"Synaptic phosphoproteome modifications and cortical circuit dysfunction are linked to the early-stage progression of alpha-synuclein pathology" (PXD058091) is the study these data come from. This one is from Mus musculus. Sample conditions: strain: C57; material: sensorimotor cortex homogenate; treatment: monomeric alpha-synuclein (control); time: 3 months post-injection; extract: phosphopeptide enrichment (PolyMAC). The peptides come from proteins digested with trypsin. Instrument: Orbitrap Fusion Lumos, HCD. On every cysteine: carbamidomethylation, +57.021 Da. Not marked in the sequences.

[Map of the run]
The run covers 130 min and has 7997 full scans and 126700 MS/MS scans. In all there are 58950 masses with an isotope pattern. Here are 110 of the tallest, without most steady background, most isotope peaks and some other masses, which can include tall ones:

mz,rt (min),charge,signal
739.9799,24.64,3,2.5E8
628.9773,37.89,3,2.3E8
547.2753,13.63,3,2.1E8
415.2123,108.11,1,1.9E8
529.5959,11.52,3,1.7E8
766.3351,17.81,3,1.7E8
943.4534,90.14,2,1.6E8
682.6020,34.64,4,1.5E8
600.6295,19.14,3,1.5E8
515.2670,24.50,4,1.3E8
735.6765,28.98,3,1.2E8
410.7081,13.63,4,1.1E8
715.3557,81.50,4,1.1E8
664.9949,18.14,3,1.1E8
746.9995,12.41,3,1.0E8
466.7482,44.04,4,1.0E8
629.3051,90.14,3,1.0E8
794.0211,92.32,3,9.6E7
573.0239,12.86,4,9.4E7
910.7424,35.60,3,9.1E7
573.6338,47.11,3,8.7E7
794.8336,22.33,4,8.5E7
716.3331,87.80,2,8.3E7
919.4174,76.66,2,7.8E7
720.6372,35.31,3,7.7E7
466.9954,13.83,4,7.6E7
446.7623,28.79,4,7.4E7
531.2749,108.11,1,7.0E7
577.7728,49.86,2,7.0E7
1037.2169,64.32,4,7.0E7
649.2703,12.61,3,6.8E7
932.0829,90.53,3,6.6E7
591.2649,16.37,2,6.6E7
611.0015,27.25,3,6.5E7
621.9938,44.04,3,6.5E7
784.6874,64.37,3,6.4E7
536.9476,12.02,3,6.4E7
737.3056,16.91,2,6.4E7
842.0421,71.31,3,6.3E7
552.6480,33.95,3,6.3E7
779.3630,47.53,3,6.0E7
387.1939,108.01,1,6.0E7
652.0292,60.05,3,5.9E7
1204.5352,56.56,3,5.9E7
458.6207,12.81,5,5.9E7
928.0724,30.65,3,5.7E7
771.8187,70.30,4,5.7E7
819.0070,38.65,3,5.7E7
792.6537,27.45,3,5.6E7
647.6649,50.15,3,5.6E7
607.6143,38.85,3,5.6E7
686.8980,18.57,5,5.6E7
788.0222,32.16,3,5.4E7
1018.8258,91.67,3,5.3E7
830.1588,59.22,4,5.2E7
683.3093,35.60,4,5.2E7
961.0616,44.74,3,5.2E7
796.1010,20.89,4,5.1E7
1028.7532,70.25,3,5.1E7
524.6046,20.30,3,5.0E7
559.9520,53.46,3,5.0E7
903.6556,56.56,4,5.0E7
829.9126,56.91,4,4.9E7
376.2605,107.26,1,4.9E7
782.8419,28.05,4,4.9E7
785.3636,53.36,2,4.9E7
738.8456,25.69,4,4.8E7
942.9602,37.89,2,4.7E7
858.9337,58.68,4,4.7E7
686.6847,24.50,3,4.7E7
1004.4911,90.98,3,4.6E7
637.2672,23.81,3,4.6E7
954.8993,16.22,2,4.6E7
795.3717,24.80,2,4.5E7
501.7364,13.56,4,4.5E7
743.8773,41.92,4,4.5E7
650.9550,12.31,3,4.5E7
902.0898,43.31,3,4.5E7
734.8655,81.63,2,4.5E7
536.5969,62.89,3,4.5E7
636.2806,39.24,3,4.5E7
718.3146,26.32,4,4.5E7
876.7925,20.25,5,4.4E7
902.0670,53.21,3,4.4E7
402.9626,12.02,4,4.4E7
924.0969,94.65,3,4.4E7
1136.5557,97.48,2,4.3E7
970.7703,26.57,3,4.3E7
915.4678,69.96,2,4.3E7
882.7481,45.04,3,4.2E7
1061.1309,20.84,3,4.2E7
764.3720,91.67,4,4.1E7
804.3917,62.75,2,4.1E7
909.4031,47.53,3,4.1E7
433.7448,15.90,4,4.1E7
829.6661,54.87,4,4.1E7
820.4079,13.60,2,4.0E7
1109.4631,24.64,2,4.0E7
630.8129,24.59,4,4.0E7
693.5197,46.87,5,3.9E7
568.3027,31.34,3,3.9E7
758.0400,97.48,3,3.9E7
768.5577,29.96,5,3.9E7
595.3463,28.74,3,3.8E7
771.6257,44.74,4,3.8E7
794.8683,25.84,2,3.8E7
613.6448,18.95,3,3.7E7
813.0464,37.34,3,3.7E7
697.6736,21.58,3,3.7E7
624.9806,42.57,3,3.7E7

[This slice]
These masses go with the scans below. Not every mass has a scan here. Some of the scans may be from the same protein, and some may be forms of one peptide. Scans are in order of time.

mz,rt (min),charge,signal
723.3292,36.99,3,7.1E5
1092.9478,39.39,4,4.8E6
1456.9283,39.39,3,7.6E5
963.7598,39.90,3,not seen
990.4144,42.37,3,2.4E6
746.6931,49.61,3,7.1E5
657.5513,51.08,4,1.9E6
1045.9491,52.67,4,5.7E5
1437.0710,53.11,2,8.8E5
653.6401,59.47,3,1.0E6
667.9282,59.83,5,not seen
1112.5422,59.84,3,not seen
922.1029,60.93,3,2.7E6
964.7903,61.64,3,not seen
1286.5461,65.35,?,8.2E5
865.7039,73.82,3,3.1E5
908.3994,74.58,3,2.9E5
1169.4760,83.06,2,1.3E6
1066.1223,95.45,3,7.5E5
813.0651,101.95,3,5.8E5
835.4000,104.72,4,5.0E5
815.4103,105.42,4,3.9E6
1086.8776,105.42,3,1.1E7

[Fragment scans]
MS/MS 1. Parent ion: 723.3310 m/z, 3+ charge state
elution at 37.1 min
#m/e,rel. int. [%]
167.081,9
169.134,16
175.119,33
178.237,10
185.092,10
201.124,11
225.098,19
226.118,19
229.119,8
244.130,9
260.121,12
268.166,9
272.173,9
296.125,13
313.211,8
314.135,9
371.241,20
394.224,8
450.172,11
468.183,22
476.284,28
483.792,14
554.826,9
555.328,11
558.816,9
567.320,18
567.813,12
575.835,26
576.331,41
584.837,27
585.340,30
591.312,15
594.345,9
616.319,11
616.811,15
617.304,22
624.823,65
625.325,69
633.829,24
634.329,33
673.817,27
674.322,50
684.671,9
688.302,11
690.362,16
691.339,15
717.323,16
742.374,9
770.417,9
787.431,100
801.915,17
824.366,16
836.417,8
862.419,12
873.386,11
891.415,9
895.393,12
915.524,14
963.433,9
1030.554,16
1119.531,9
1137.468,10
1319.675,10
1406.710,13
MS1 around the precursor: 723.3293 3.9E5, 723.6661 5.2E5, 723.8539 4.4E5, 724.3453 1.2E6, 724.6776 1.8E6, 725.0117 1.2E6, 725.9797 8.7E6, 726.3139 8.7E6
Putative IDs:
  HSSSS[Phospho]PVSGTMDKPVDLSTR (85%)
  HSSS[Phospho]SPVSGTMDKPVDLSTR (5%)
  HSS[Phospho]SSPVSGTMDKPVDLSTR (5%)
The doubt is over which residue is modified.
Protein: E3 SUMO-protein ligase RanBP2 (Ranbp2, Q9ERU9)
Fragment annotation for the leading candidate: y1 = 175.119, b2 = 225.098, int. VSG-H2O = 226.118, int. VSG = 244.130, y7++ = 394.224, b5-H3PO4 = 468.183, y4 = 476.284, y5 = 591.312, precursor-H2O+++ = 717.323, y7-NH3 = 770.417, y7 = 787.431, y15++ = 801.915, y16-H3PO4++ = 836.417, y8 = 915.524, y18-H2O++ = 963.433, y9 = 1030.554, y12 = 1319.675, y13 = 1406.710

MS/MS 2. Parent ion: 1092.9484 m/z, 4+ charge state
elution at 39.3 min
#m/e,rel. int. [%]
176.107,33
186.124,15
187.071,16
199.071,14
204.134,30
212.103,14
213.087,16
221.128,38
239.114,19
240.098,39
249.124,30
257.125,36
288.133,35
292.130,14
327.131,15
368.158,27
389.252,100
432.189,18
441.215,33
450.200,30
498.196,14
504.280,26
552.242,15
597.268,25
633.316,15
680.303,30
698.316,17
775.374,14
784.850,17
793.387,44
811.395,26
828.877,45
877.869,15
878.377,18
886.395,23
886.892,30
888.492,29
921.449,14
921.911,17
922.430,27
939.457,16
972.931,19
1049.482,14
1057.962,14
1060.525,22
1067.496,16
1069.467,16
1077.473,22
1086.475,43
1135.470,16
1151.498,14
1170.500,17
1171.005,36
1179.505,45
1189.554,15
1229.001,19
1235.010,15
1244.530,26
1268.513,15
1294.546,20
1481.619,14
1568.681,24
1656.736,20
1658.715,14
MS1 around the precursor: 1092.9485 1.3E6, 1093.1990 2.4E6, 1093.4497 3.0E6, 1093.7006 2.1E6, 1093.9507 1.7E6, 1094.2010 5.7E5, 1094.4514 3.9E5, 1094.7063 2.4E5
Putative IDs:
  FTGYQTIQQQSSSETEGEGGNTADAS[Phospho]S[Phospho]EEEGDRVEDGKGK (60%)
  none of these (40%)
Protein: Hepatoma-derived growth factor-related protein 3 (Hdgfl3, Q9JMG7), if the peptide is right
Fragment annotation: y2-H2O = 186.124, y2 = 204.134, a2 = 221.128, b2 = 249.124, b3-H2O = 288.133, y4 = 389.252, int. TGYQ = 450.200, y5 = 504.280, b5 = 597.268, y6 = 633.316, b6-H2O = 680.303, b6 = 698.316, b7-H2O = 793.387, b7 = 811.395, y16-H3PO4++ = 877.869, y16-H3PO4++ M+1 = 878.377, y8 = 888.492, b8-H2O = 921.449, b8-NH3 = 922.430, b8 = 939.457, y22-H3PO4++ = 1135.470, b14-NH3 = 1568.681

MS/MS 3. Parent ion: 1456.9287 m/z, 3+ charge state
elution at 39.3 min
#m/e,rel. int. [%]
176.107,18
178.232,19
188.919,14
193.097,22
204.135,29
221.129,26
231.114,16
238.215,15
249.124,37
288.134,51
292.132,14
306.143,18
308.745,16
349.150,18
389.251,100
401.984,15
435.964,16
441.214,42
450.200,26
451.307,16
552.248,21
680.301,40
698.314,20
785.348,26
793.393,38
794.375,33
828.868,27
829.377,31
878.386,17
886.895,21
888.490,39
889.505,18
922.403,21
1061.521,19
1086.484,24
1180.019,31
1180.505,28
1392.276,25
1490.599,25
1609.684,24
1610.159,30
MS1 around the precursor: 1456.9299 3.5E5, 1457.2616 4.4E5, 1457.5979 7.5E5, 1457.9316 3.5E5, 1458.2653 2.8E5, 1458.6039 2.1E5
Putative IDs: unassigned

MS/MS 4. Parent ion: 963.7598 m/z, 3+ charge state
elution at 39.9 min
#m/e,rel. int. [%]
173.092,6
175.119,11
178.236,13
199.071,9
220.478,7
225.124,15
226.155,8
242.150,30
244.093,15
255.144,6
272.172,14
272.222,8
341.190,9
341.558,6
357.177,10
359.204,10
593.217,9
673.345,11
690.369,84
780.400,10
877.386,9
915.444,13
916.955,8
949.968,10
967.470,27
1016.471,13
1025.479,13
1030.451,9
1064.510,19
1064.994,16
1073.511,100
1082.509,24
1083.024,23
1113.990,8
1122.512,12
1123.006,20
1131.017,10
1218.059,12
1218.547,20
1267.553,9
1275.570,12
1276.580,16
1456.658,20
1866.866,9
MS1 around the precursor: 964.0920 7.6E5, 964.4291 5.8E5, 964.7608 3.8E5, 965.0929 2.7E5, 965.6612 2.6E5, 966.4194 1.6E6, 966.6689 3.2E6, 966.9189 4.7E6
Putative IDs:
  LQDSSDPDTGSEEEVSSRLS[Phospho]PPHSPR (65%)
  LQDSSDPDTGSEEEVSS[Phospho]RLSPPHSPR (10%)
  LQDSSDPDTGSEEEVS[Phospho]SRLSPPHSPR (10%)
The doubt is over which residue is modified.
Protein: Rho guanine nucleotide exchange factor 2 (Arhgef2, Q60875)
Fragment annotation for the leading candidate: y1 = 175.119, b2-NH3 = 225.124, b2 = 242.150, int. QD = 244.093, y2-NH3 = 255.144, y2 = 272.172, y3-H2O = 341.190, b3 = 357.177, y3 = 359.204, y6-NH3 = 673.345, y6 = 690.369, y14-H3PO4++ = 780.400, y17-H3PO4++ = 916.955, y18-H3PO4++ = 967.470, y18++ = 1016.471, y20-H3PO4++ = 1073.511, y20-NH3++ = 1113.990, y20++ = 1122.512, y20++ M+1 = 1123.006, y21-H3PO4++ = 1131.017, y23-H3PO4++ = 1218.059, y24-H3PO4++ = 1275.570

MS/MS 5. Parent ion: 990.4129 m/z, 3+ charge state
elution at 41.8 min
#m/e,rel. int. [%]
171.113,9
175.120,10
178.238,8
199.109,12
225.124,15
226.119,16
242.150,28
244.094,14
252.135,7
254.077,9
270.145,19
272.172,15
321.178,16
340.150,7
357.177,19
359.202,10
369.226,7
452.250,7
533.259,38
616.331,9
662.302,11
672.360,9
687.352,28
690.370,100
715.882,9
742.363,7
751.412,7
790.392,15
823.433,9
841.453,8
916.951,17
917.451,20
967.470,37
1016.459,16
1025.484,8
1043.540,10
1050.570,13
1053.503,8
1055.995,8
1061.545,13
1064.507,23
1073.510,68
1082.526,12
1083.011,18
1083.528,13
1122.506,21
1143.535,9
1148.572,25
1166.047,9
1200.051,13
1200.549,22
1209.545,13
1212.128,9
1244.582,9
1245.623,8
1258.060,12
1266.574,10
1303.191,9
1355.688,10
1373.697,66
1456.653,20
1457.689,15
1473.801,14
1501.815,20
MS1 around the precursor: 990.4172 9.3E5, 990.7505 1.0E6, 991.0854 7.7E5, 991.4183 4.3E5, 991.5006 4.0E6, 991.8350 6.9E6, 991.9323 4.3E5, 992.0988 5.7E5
Putative IDs:
  LQDS[Phospho]SDPDTGSEEEVSSRLS[Phospho]PPHSPR (40%)
  LQDSS[Phospho]DPDTGSEEEVSSRLS[Phospho]PPHSPR (30%)
  none of these (30%)
The doubt is over which residue is modified.
Protein: Rho guanine nucleotide exchange factor 2 (Arhgef2, Q60875), if the peptide is right
Fragment annotation for the leading candidate: y1 = 175.120, b2-NH3 = 225.124, b2 = 242.150, y2 = 272.172, b3-NH3 = 340.150, b3 = 357.177, y3 = 359.202, y6-H2O = 672.360, y6 = 690.370, y13-H3PO4++ = 715.882, y17-H3PO4++ = 916.951, y17-H3PO4++ M+1 = 917.451, y18-H3PO4++ = 967.470, y18++ = 1016.459, y20-H3PO4++ = 1073.510, y20++ = 1122.506

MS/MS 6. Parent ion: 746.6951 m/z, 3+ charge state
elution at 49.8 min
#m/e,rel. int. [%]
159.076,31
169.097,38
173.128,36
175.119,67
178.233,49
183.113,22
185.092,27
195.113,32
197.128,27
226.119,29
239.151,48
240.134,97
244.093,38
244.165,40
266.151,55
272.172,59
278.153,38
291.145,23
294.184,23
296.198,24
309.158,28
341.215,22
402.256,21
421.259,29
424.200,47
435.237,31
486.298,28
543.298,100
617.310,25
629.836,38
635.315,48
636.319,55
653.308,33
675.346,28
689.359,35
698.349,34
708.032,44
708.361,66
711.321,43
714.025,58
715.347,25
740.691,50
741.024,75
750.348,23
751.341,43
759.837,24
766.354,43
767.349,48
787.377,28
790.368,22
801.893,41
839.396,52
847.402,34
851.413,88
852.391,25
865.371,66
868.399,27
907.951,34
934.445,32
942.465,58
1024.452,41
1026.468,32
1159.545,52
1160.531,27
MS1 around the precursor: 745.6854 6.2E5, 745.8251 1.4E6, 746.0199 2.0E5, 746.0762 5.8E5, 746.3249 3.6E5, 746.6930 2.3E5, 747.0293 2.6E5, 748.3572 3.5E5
Putative IDs:
  QKS[Phospho]IGAAEDDRPYLAPPAMK (90%)
Protein: SH3 and multiple ankyrin repeat domains protein 1 (Shank1, D3YZU1)
Fragment annotation: b2-H2O = 239.151, b2-NH3 = 240.134, int. APP = 266.151, y2 = 278.153, y5 = 543.298, y11++ = 629.836, precursor-H3PO4+++ = 714.025, precursor-H2O+++ = 740.691, precursor-NH3+++ = 741.024, y14++ = 787.377, b15-H2O++ = 839.396, y16++ = 851.413, b8 = 865.371, y17++ = 907.951, y18-H3PO4++ = 942.465

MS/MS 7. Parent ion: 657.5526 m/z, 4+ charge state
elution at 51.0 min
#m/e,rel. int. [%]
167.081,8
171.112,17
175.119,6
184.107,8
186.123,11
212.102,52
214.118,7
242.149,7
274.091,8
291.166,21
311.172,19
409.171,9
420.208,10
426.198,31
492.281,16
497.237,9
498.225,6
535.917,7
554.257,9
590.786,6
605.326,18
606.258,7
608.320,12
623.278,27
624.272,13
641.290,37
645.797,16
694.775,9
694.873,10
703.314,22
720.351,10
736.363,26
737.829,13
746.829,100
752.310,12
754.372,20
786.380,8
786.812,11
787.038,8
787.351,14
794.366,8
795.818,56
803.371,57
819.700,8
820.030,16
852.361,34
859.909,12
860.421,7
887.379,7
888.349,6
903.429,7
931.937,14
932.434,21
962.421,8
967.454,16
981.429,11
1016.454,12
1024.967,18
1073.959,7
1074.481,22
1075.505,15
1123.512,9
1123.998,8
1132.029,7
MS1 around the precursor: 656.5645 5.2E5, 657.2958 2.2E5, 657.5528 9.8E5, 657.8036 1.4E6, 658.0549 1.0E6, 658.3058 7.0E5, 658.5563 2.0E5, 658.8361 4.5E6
Putative IDs:
  AVPNVDAGSIISDTERS[Phospho]DDGKESGK (60%)
  AVPNVDAGSIISDT[Phospho]ERSDDGKESGK (35%)
The doubt is over which residue is modified.
Protein: Neurobeachin (Nbea, Q9EPN1)
Fragment annotation for the leading candidate: b2 = 171.112, int. PN-CO = 184.107, y2-H2O = 186.123, int. PN = 212.102, int. NV = 214.118, y3 = 291.166, int. VPN = 311.172, y4 = 420.208, int. PNVD = 426.198, int. PNVDA = 497.237, int. PNVDAG = 554.257, y6 = 605.326, y12-H3PO4++ = 645.797, y7-NH3 = 703.314, y7 = 720.351, y14-H3PO4++ = 746.829, y13++ = 752.310, y14-H2O++ = 786.812, y22+++ = 787.351, b9-NH3 = 794.366, y14++ = 795.818, y15-H3PO4++ = 803.371, y23+++ = 819.700, y23+++ M+1 = 820.030, y15++ = 852.361, y16-H3PO4++ = 859.909, y17-H3PO4++ = 903.429, y18-H3PO4++ = 931.937, y18-H3PO4++ M+1 = 932.434, y19-H3PO4++ = 967.454, y19++ = 1016.454, y20-H3PO4++ = 1024.967, y20++ = 1073.959, y21++ = 1123.512

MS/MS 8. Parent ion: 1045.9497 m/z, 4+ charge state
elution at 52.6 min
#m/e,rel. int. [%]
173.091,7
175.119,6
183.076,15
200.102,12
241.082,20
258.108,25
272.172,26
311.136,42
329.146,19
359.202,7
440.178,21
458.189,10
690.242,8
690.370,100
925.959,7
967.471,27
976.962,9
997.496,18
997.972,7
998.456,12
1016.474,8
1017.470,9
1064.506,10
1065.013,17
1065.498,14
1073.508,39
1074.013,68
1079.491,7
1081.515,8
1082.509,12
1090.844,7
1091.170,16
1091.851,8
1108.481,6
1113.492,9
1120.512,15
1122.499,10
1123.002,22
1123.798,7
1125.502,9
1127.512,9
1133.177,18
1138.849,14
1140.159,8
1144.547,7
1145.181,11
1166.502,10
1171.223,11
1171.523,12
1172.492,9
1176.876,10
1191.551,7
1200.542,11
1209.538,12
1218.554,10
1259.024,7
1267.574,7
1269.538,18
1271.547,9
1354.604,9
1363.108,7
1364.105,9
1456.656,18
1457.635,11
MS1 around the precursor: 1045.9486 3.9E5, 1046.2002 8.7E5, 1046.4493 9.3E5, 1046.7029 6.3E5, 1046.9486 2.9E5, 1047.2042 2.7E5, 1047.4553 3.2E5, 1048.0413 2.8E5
Putative IDs:
  EAQELGS[Phospho]PEDRLQDSSDPDT[Phospho]GSEEEVSSRLSPPHSPR (30%)
  EAQELGS[Phospho]PEDRLQDSSDPDTGSEEEVSSRLS[Phospho]PPHSPR (25%)
  EAQELGS[Phospho]PEDRLQDSSDPDTGS[Phospho]EEEVSSRLSPPHSPR (5%)
  EAQELGS[Phospho]PEDRLQDSSDPDTGSEEEVSS[Phospho]RLSPPHSPR (5%)
  none of these (35%)
The doubt is over which residue is modified.
Protein: Rho guanine nucleotide exchange factor 2 (Arhgef2, Q60875), if the peptide is right
Fragment annotation for the leading candidate: a2 = 173.091, y1 = 175.119, b2-H2O = 183.076, y2 = 272.172, b3-H2O = 311.136, b3 = 329.146, y3 = 359.202, b4-H2O = 440.178, b4 = 458.189, y6 = 690.370, y17++ = 925.959, y18-H3PO4++ = 967.471, y20-H3PO4++ = 1073.508, y20-H3PO4++ M+1 = 1074.013, y20-H2O++ = 1113.492, y20++ = 1122.499, y20++ M+1 = 1123.002

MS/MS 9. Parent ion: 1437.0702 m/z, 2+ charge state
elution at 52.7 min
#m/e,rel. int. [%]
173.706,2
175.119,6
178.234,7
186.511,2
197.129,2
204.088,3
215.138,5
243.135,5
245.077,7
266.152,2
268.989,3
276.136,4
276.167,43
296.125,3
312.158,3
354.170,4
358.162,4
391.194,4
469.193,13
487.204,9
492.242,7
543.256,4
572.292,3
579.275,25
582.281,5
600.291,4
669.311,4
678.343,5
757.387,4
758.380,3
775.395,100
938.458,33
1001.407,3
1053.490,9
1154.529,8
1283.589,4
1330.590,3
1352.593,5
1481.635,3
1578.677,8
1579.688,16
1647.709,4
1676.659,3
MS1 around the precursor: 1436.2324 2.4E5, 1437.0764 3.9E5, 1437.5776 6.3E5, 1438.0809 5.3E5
Putative IDs:
  EIEDLSQSQS[Phospho]PES[Phospho]ETDYPVSTDTR (55%)
  EIEDLSQS[Phospho]QSPES[Phospho]ETDYPVSTDTR (25%)
  EIEDLS[Phospho]QSQSPES[Phospho]ETDYPVSTDTR (20%)
The doubt is over which residue is modified.
Protein: Neurobeachin (Nbea, Q9EPN1)
Fragment annotation for the leading candidate: y1 = 175.119, int. PV = 197.129, a2 = 215.138, b2 = 243.135, int. ED = 245.077, y2 = 276.167, b3-H2O = 354.170, int. IED = 358.162, y3 = 391.194, b4-H2O = 469.193, b4 = 487.204, y4 = 492.242, a5 = 572.292, y5 = 579.275, b5-H2O = 582.281, b5 = 600.291, b6-H2O = 669.311, y6 = 678.343, y7-H2O = 757.387, y7-NH3 = 758.380, y7 = 775.395, y8 = 938.458, y9 = 1053.490, y10 = 1154.529, y11 = 1283.589, y12-H3PO4 = 1352.593, y13-H3PO4 = 1481.635, y14-H3PO4 = 1578.677, y14-H3PO4 M+1 = 1579.688, y14 = 1676.659

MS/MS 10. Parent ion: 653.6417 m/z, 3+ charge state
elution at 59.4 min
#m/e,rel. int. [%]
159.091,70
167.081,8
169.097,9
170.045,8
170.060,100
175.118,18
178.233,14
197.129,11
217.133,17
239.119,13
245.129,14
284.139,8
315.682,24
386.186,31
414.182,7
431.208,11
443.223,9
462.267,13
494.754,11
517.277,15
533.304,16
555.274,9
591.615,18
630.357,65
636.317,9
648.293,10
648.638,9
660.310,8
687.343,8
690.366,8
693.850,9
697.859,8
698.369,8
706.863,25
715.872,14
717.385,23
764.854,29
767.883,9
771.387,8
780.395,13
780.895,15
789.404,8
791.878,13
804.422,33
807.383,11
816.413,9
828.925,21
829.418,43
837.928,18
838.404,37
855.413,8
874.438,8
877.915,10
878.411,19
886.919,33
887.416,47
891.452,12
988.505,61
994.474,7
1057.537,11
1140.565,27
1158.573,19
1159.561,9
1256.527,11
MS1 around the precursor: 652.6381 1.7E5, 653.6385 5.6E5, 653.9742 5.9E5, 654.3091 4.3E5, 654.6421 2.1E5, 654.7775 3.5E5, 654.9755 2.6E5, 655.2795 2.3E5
Putative IDs:
  WPFSGKTS[Phospho]PSSSPASLSR (95%)
Protein: Choline-phosphate cytidylyltransferase A (Pcyt1a, P49586)
Fragment annotation: immonium W = 159.091, int. PA = 169.097, y1 = 175.118, int. PF-CO = 217.133, int. PF = 245.129, b2 = 284.139, y6++ = 315.682, b3 = 431.208, y4 = 462.267, y10++ = 494.754, int. PFSGK = 517.277, y5 = 533.304, y17+++ = 591.615, y6 = 630.357, y15-H3PO4++ = 715.872, y7 = 717.385, y15++ = 764.854, y16-H3PO4++ = 789.404, y8 = 804.422, y17-H3PO4++ = 837.928, y17-H2O++ = 877.915, y17-H2O++ M+1 = 878.411, y17++ = 886.919, y17++ M+1 = 887.416, y9 = 891.452, y10 = 988.505, y11-H3PO4 = 1057.537, y12-H3PO4 = 1158.573

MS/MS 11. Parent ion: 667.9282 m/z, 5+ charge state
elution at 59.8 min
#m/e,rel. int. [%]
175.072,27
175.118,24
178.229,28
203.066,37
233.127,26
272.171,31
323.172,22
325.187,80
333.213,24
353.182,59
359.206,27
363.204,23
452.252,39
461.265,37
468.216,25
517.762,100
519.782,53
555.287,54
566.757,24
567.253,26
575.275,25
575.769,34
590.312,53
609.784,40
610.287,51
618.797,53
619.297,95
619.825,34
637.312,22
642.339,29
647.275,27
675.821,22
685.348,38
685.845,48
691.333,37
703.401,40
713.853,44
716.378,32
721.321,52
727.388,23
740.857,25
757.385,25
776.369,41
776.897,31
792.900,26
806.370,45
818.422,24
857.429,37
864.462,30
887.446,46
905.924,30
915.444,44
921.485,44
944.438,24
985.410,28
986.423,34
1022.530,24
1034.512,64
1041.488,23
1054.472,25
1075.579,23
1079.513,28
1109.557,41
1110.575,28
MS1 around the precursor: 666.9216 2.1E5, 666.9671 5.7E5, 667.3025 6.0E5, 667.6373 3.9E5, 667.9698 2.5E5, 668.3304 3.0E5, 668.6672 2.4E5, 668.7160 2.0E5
Putative IDs:
  KFSLQERPAGS[Phospho]CLGAQVGPYSTGPASHISPR (65%)
  KFS[Phospho]LQERPAGSCLGAQVGPYSTGPASHISPR (20%)
The doubt is over which residue is modified.
Protein: Calcium/calmodulin-dependent protein kinase kinase 1 (Camkk1, Q8VBY2)
Fragment annotation for the leading candidate: y1 = 175.118, y2 = 272.171, y3 = 359.206, b3 = 363.204, y9-H2O++ = 452.252, y11++ = 555.287, b17+++ = 637.312, y13++ = 685.348, y13++ M+1 = 685.845, y14++ = 713.853, b12++ = 721.321, b14-H3PO4++ = 757.385, b15-H3PO4++ = 792.900, b14++ = 806.370, y16-H2O++ = 818.422, y8 = 864.462, b16++ = 905.924, y9 = 921.485, y10 = 1022.530, y11 = 1109.557

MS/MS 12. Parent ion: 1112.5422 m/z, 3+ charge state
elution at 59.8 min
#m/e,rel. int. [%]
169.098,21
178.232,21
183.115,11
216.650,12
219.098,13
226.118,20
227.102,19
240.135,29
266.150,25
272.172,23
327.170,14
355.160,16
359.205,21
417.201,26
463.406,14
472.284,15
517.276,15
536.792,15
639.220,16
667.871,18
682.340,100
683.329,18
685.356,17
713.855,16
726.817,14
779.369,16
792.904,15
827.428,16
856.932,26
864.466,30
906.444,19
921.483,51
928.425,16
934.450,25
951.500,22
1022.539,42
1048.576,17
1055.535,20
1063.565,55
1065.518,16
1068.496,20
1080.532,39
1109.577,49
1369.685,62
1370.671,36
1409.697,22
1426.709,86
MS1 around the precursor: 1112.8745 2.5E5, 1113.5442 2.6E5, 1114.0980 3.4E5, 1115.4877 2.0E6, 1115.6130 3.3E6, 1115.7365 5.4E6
Putative IDs:
  KFS[Phospho]LQERPAGSCLGAQVGPYSTGPASHISPR (55%)
  KFSLQERPAGS[Phospho]CLGAQVGPYSTGPASHISPR (35%)
The doubt is over which residue is modified.
Protein: Calcium/calmodulin-dependent protein kinase kinase 1 (Camkk1, Q8VBY2)
Fragment annotation for the leading candidate: int. PAG = 226.118, y2 = 272.172, y3 = 359.205, y4 = 472.284, y13++ = 685.356, y14++ = 713.855, b15-H3PO4++ = 792.904, y16++ = 827.428, b16-H3PO4++ = 856.932, y8 = 864.466, y9 = 921.483, y10 = 1022.539, y11 = 1109.577, y13 = 1369.685, y14-NH3 = 1409.697, y14 = 1426.709

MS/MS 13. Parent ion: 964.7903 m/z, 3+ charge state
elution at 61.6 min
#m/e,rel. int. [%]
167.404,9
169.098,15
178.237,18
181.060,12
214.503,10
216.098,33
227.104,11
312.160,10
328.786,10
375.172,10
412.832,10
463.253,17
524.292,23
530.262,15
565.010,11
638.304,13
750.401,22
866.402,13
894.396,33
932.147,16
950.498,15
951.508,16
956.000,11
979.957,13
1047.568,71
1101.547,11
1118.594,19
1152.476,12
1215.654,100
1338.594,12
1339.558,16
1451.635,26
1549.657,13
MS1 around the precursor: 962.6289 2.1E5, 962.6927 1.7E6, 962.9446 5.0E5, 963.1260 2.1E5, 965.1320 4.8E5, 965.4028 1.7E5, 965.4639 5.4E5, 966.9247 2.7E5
Putative IDs:
  SQES[Phospho]LTEHPSEMLKPAPSISSISQTK (50%)
  SQESLT[Phospho]EHPSEMLKPAPSISSISQTK (20%)
  SQESLTEHPS[Phospho]EMLKPAPSISSISQTK (10%)
  S[Phospho]QESLTEHPSEMLKPAPSISSISQTK (5%)
The doubt is over which residue is modified.
Protein: Neurobeachin (Nbea, Q9EPN1)
Fragment annotation for the leading candidate: int. PA = 169.098, b2 = 216.098, y4 = 463.253, y10++ = 524.292, y7 = 750.401, b8-H3PO4 = 894.396, precursor-H3PO4+++ = 932.147, y9 = 950.498, y9 M+1 = 951.508, y10 = 1047.568, y11 = 1118.594, y12 = 1215.654, b13-H3PO4 = 1451.635

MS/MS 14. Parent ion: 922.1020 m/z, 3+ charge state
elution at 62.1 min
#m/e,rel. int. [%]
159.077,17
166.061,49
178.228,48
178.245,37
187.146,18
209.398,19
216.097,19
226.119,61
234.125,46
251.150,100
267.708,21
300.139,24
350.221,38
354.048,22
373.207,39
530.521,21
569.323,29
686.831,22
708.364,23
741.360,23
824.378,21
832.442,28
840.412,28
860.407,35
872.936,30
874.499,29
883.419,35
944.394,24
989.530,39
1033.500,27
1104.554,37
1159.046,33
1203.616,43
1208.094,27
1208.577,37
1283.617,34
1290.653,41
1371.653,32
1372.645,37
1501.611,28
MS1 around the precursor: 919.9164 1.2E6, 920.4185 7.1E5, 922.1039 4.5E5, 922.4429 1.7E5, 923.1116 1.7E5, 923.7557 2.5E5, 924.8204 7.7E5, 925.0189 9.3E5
Putative IDs: no reliable match

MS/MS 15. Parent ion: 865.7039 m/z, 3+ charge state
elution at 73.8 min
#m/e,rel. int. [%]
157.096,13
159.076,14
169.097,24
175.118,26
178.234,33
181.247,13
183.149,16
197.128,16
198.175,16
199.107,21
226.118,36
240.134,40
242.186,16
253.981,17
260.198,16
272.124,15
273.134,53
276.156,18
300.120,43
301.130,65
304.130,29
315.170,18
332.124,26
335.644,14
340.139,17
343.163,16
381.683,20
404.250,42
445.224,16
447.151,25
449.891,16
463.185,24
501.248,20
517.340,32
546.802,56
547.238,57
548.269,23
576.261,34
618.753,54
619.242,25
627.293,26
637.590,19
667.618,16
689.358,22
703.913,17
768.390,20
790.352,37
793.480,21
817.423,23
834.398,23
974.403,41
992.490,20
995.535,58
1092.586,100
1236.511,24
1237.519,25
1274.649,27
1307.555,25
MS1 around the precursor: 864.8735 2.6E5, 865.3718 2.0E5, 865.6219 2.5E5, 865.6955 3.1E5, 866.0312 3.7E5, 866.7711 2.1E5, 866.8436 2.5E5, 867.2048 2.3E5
Putative IDs:
  HYTVGS[Phospho]YDS[Phospho]FDAPSDYIIKEK (80%)
  HYT[Phospho]VGSYDS[Phospho]FDAPSDYIIKEK (5%)
  none of these (15%)
The doubt is over which residue is modified.
Protein: a variant or close relative of SH3 and multiple ankyrin repeat domains protein 1 (Shank1, D3YZU1)
Fragment annotation for the leading candidate: a2 = 273.134, y2 = 276.156, int. PSD = 300.120, b2 = 301.130, y3 = 404.250, int. PSDY = 463.185, b4 = 501.248, y4 = 517.340, y9++ = 546.802, b6-H3PO4 = 627.293, b7-H3PO4 = 790.352, y6 = 793.480, y8 = 995.535, y9 = 1092.586

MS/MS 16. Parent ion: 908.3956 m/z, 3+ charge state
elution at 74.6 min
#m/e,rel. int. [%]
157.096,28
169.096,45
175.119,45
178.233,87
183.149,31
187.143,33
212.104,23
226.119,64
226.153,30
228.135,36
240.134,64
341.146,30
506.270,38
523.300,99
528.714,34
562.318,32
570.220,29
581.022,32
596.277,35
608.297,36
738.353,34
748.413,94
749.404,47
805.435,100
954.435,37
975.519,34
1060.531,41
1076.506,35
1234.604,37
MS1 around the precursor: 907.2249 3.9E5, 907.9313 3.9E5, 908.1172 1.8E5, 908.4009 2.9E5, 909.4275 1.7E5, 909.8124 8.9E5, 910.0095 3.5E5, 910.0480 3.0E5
Putative IDs:
  STLFLSTDAGDEDGGDS[Phospho]GLGPGAPPGPR (35%)
  STLFLS[Phospho]TDAGDEDGGDSGLGPGAPPGPR (10%)
  S[Phospho]TLFLSTDAGDEDGGDSGLGPGAPPGPR (5%)
  STLFLST[Phospho]DAGDEDGGDSGLGPGAPPGPR (5%)
  none of these (45%)
The doubt is over which residue is modified.
Protein: SH3 and multiple ankyrin repeat domains protein 1 (Shank1, D3YZU1), if the peptide is right
Fragment annotation for the leading candidate: y1 = 175.119, int. GPG = 212.104, int. PGA = 226.119, int. GLG = 228.135, y5-NH3 = 506.270, y5 = 523.300, b5 = 562.318, y8 = 748.413, y9 = 805.435, y11 = 975.519

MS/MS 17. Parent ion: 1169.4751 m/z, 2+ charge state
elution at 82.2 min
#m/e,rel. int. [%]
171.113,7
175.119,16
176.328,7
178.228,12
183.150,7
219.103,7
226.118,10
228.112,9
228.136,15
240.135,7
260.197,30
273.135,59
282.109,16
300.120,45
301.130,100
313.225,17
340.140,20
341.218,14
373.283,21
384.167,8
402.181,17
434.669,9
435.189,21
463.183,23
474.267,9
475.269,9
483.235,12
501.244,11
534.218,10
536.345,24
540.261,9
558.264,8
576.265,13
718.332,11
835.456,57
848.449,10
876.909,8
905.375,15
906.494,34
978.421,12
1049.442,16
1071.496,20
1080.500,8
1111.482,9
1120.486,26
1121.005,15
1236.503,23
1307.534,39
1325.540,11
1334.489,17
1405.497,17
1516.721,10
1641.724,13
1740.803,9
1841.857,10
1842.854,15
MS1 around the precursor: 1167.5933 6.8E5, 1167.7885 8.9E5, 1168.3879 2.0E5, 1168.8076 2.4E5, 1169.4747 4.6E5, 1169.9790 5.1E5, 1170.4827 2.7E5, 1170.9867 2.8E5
Putative IDs:
  HYTVGS[Phospho]YDS[Phospho]FDAPSDYIIK (85%)
  HYTVGS[Phospho]Y[Phospho]DSFDAPSDYIIK (5%)
  HYTVGSY[Phospho]DS[Phospho]FDAPSDYIIK (5%)
The doubt is over which residue is modified.
Protein: a variant or close relative of SH3 and multiple ankyrin repeat domains protein 1 (Shank1, D3YZU1)
Fragment annotation for the leading candidate: y2 = 260.197, a2 = 273.135, int. PSD-H2O = 282.109, int. PSD = 300.120, b2 = 301.130, y3 = 373.283, b3-H2O = 384.167, b3 = 402.181, int. PSDY = 463.183, b4-H2O = 483.235, b4 = 501.244, y4 = 536.345, b5-H2O = 540.261, b5 = 558.264, int. PSDYI = 576.265, y7 = 835.456, b8-H3PO4 = 905.375, y8 = 906.494, precursor-H3PO4++ = 1120.486

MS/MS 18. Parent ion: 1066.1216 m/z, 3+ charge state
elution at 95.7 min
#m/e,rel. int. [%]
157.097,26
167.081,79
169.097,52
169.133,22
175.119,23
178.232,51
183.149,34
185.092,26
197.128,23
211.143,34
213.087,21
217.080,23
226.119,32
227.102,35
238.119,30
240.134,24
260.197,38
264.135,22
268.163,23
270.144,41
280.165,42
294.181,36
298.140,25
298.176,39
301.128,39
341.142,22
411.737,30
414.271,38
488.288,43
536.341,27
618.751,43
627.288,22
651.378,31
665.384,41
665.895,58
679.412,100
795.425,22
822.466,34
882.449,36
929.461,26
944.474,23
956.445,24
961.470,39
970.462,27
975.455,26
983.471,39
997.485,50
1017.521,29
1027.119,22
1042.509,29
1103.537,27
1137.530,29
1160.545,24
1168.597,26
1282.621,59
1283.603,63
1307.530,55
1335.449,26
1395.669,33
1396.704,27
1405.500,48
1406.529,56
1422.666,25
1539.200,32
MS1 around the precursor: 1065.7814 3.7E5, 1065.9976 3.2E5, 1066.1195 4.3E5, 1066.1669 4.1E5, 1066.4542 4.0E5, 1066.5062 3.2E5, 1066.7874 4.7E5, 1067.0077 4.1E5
Putative IDs:
  HYTVGS[Phospho]YDS[Phospho]FDAPSLIDGIDSGSDYIIK selected as M+1 (30%)
  HYT[Phospho]VGSYDS[Phospho]FDAPSLIDGIDSGSDYIIK selected as M+1 (20%)
  HYT[Phospho]VGSY[Phospho]DSFDAPSLIDGIDSGSDYIIK selected as M+1 (15%)
  HYTVGS[Phospho]Y[Phospho]DSFDAPSLIDGIDSGSDYIIK selected as M+1 (10%)
  none of these (25%)
The doubt is over which residue is modified.
Protein: SH3 and multiple ankyrin repeat domains protein 1 (Shank1, D3YZU1), if the peptide is right
Fragment annotation for the leading candidate: y2 = 260.197, b2 = 301.128, y4 = 536.341, b6-H3PO4 = 627.288, y5 = 651.378, y7 = 795.425, y8 = 882.449, y9 = 997.485, y12 = 1282.621, b12-H3PO4 = 1405.500

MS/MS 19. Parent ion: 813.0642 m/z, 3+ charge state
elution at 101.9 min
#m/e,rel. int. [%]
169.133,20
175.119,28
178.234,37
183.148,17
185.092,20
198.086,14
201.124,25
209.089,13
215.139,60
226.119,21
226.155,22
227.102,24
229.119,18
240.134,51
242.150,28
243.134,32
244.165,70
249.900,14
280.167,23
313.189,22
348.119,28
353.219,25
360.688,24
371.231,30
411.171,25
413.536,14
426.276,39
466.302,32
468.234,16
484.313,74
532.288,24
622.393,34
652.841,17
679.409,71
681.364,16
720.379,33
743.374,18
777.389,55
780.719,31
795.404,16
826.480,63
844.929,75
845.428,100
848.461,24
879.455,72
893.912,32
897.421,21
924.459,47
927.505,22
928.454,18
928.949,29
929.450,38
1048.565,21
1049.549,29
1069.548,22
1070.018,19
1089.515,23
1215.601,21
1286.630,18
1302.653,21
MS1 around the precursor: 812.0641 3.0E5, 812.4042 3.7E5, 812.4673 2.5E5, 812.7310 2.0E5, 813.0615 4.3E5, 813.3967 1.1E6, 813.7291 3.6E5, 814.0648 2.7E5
Putative IDs:
  VLVNGCRNLTPCTSSGADPYVR selected as M+1 (25%)
  PQPRCASSRWTSSRPTSTSMR selected as M+1 (25%)
  VLVN[Deamidated]GCRNLTPCTSSGADPYVR (5%)
  none of these (45%)
Protein: Extended synaptotagmin-3 (Esyt3, Q5DTI8), if the peptide is right
Fragment annotation for the leading candidate: y1 = 175.119, y6++ = 360.688, b4 = 426.276, y6 = 720.379, b13++ = 743.374, y7 = 777.389, y16++ = 897.421

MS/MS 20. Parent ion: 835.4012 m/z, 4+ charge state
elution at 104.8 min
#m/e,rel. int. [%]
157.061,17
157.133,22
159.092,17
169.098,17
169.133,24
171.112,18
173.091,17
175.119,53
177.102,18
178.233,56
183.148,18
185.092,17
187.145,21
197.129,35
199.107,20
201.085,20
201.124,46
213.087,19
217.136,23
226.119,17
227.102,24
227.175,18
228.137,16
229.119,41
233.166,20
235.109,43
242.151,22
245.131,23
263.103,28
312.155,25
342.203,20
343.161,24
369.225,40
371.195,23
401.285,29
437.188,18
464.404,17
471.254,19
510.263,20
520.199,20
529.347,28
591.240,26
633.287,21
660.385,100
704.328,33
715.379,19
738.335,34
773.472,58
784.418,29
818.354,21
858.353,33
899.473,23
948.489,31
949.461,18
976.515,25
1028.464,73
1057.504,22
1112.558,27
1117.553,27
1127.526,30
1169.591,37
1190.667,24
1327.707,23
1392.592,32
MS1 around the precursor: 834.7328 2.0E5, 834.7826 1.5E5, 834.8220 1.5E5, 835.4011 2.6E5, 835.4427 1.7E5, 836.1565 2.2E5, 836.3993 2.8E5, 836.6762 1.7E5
Putative IDs:
  AAFDDAIAELDTLS[Phospho]EESYKDSTLIMQLLR (50%)
  AAFDDAIAELDT[Phospho]LSEESYKDSTLIMQLLR (25%)
  none of these (25%)
The doubt is over which residue is modified.
Protein: 14-3-3 protein epsilon (Ywhae, P62259), if the peptide is right
Fragment annotation for the leading candidate: y1 = 175.119, y3 = 401.285, b5 = 520.199, y4 = 529.347, b6 = 591.240, y5 = 660.385, b7 = 704.328, y6 = 773.472, y13++ = 784.418, y19-H3PO4++ = 1112.558, b21-H3PO4++ = 1127.526

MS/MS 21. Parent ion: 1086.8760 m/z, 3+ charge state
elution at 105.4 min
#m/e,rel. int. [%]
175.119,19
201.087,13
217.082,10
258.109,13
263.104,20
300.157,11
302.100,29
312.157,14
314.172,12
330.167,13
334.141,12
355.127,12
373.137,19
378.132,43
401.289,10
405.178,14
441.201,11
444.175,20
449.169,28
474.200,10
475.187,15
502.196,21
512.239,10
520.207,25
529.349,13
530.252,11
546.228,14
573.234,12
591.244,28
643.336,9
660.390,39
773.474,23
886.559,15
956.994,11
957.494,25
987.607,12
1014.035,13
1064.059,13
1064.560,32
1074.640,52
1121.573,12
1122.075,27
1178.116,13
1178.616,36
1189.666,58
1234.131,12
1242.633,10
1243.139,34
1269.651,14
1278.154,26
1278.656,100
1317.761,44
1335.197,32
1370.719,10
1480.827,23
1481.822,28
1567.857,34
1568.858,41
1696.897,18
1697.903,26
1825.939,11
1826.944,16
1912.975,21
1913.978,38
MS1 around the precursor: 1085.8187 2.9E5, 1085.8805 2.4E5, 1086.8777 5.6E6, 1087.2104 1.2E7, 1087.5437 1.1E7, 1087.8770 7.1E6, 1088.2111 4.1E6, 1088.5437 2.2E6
Putative IDs:
  AAFDDAIAELDTLSEESYKDSTLIMQLLR (99%)
Protein: 14-3-3 protein epsilon (Ywhae, P62259)
Fragment annotation: y1 = 175.119, int. AE = 201.087, int. DT = 217.082, int. FD = 263.104, int. DAI = 300.157, int. DDA = 302.100, int. LDT-H2O = 312.157, int. IAE = 314.172, int. LDT = 330.167, int. AFD = 334.141, int. FDD = 378.132, y3 = 401.289, b4 = 405.178, int. AFDD = 449.169, b5-H2O = 502.196, b5 = 520.207, y4 = 529.349, b6-H2O = 573.234, b6 = 591.244, y5 = 660.390, y6 = 773.474, y7 = 886.559, y16++ = 956.994, y16++ M+1 = 957.494, y8 = 987.607, y18++ = 1064.059, y9 = 1074.640, y19++ = 1121.573, y19++ M+1 = 1122.075, y20++ = 1178.116, y10 = 1189.666, y21-NH3++ = 1234.131, y21++ = 1242.633, y22-NH3++ = 1269.651, y22++ = 1278.154, y11 = 1317.761, y12 = 1480.827, y12 M+1 = 1481.822, y13 = 1567.857, y13 M+1 = 1568.858, y14 = 1696.897, y14 M+1 = 1697.903, y15 = 1825.939, y15 M+1 = 1826.944, y16 = 1912.975, y16 M+1 = 1913.978

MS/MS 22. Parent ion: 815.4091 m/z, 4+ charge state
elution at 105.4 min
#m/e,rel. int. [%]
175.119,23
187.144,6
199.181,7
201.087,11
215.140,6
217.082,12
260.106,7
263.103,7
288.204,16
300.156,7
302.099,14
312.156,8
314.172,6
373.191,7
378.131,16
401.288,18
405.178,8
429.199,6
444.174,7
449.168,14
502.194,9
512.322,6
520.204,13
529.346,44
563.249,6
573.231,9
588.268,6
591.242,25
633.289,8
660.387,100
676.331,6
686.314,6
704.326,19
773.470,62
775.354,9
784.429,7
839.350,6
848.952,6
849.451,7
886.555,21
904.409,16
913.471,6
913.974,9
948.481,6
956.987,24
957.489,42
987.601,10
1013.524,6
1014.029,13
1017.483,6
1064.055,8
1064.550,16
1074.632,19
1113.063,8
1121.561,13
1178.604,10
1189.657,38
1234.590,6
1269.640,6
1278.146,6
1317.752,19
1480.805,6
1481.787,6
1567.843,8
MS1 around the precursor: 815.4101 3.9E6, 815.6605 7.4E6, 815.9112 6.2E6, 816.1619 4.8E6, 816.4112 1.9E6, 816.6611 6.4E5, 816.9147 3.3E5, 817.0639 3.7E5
Same neutral mass as scan 21, at another charge and at about the same time. The peaks in common include scan 21's y10, y11, y12, y13, y16++, y18++, y19++ and y22++.
Putative IDs:
  AAFDDAIAELDTLSEESYKDSTLIMQLLR (99%)
Protein: 14-3-3 protein epsilon (Ywhae, P62259)
Fragment annotation: y1 = 175.119, int. TL-CO = 187.144, int. AE = 201.087, int. TL = 215.140, int. DT = 217.082, int. MQ = 260.106, int. FD = 263.103, y2 = 288.204, int. DAI = 300.156, int. DDA = 302.099, int. IAE = 314.172, int. IMQ = 373.191, int. FDD = 378.131, y3 = 401.288, b4 = 405.178, int. AELD = 429.199, int. AFDD = 449.168, b5-H2O = 502.194, y4-NH3 = 512.322, b5 = 520.204, y4 = 529.346, a6 = 563.249, b6-H2O = 573.231, b6 = 591.242, y5 = 660.387, a7 = 676.331, b7-H2O = 686.314, b7 = 704.326, y6 = 773.470, b8 = 775.354, y13++ = 784.429, y14++ = 848.952, y14++ M+1 = 849.451, y7 = 886.555, b9 = 904.409, y15++ = 913.471, y15++ M+1 = 913.974, y16-NH3++ = 948.481, y16++ = 956.987, y16++ M+1 = 957.489, y8 = 987.601, y17++ = 1013.524, y17++ M+1 = 1014.029, b10 = 1017.483, y18++ = 1064.055, y18++ M+1 = 1064.550, y9 = 1074.632, y19-NH3++ = 1113.063, y19++ = 1121.561, y10 = 1189.657, y22-NH3++ = 1269.640, y22++ = 1278.146, y11 = 1317.752, y12 = 1480.805, y13 = 1567.843

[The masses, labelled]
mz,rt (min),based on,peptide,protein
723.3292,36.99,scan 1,HSSSS[Phospho]PVSGTMDKPVDLSTR (site uncertain),Ranbp2
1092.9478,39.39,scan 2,FTGYQTIQQQSSSETEGEGGNTADAS[Phospho]S[Phospho]EEEGDRVEDGKGK (uncertain),"Hdgfl3, if the peptide is right"
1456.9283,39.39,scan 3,unlabelled,-
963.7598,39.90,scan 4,LQDSSDPDTGSEEEVSSRLS[Phospho]PPHSPR (site uncertain),Arhgef2
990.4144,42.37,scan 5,LQDS[Phospho]SDPDTGSEEEVSSRLS[Phospho]PPHSPR (only a guess),"Arhgef2, if the peptide is right"
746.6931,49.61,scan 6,QKS[Phospho]IGAAEDDRPYLAPPAMK,Shank1
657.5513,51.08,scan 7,AVPNVDAGSIISDTERS[Phospho]DDGKESGK (site uncertain),Nbea
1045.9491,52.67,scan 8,EAQELGS[Phospho]PEDRLQDSSDPDT[Phospho]GSEEEVSSRLSPPHSPR (only a guess),"Arhgef2, if the peptide is right"
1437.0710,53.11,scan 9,EIEDLSQSQS[Phospho]PES[Phospho]ETDYPVSTDTR (site uncertain),Nbea
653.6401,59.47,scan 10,WPFSGKTS[Phospho]PSSSPASLSR,Pcyt1a
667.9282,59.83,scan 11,KFSLQERPAGS[Phospho]CLGAQVGPYSTGPASHISPR (site uncertain),Camkk1
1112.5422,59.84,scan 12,KFS[Phospho]LQERPAGSCLGAQVGPYSTGPASHISPR (site uncertain),Camkk1
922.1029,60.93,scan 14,unlabelled,-
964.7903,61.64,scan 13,SQES[Phospho]LTEHPSEMLKPAPSISSISQTK (site uncertain),Nbea
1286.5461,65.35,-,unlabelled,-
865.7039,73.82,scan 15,HYTVGS[Phospho]YDS[Phospho]FDAPSDYIIKEK (site uncertain),a variant or close relative of Shank1
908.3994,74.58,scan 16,STLFLSTDAGDEDGGDS[Phospho]GLGPGAPPGPR (only a guess),"Shank1, if the peptide is right"
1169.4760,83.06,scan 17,HYTVGS[Phospho]YDS[Phospho]FDAPSDYIIK (site uncertain),a variant or close relative of Shank1
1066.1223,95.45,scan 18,HYTVGS[Phospho]YDS[Phospho]FDAPSLIDGIDSGSDYIIK selected as M+1 (only a guess),"Shank1, if the peptide is right"
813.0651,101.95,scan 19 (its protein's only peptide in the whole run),VLVNGCRNLTPCTSSGADPYVR selected as M+1 (only a guess),"Esyt3, if the peptide is right (rests on one peptide)"
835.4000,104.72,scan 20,AAFDDAIAELDTLS[Phospho]EESYKDSTLIMQLLR (uncertain),"Ywhae, if the peptide is right"
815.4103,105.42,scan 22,AAFDDAIAELDTLSEESYKDSTLIMQLLR,Ywhae
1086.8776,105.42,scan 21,AAFDDAIAELDTLSEESYKDSTLIMQLLR,Ywhae

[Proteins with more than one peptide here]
- Scans 6, 15 and 17: 3 peptides of SH3 and multiple ankyrin repeat domains protein 1 (Shank1, D3YZU1) or of its close relatives. Scans 16 and 18 may belong here too.
- Scans 7, 9 and 13: 3 peptides of Neurobeachin (Nbea, Q9EPN1). These scans cover residues 992-1015, 1241-1265 and 1704-1729 of its 2936 residues.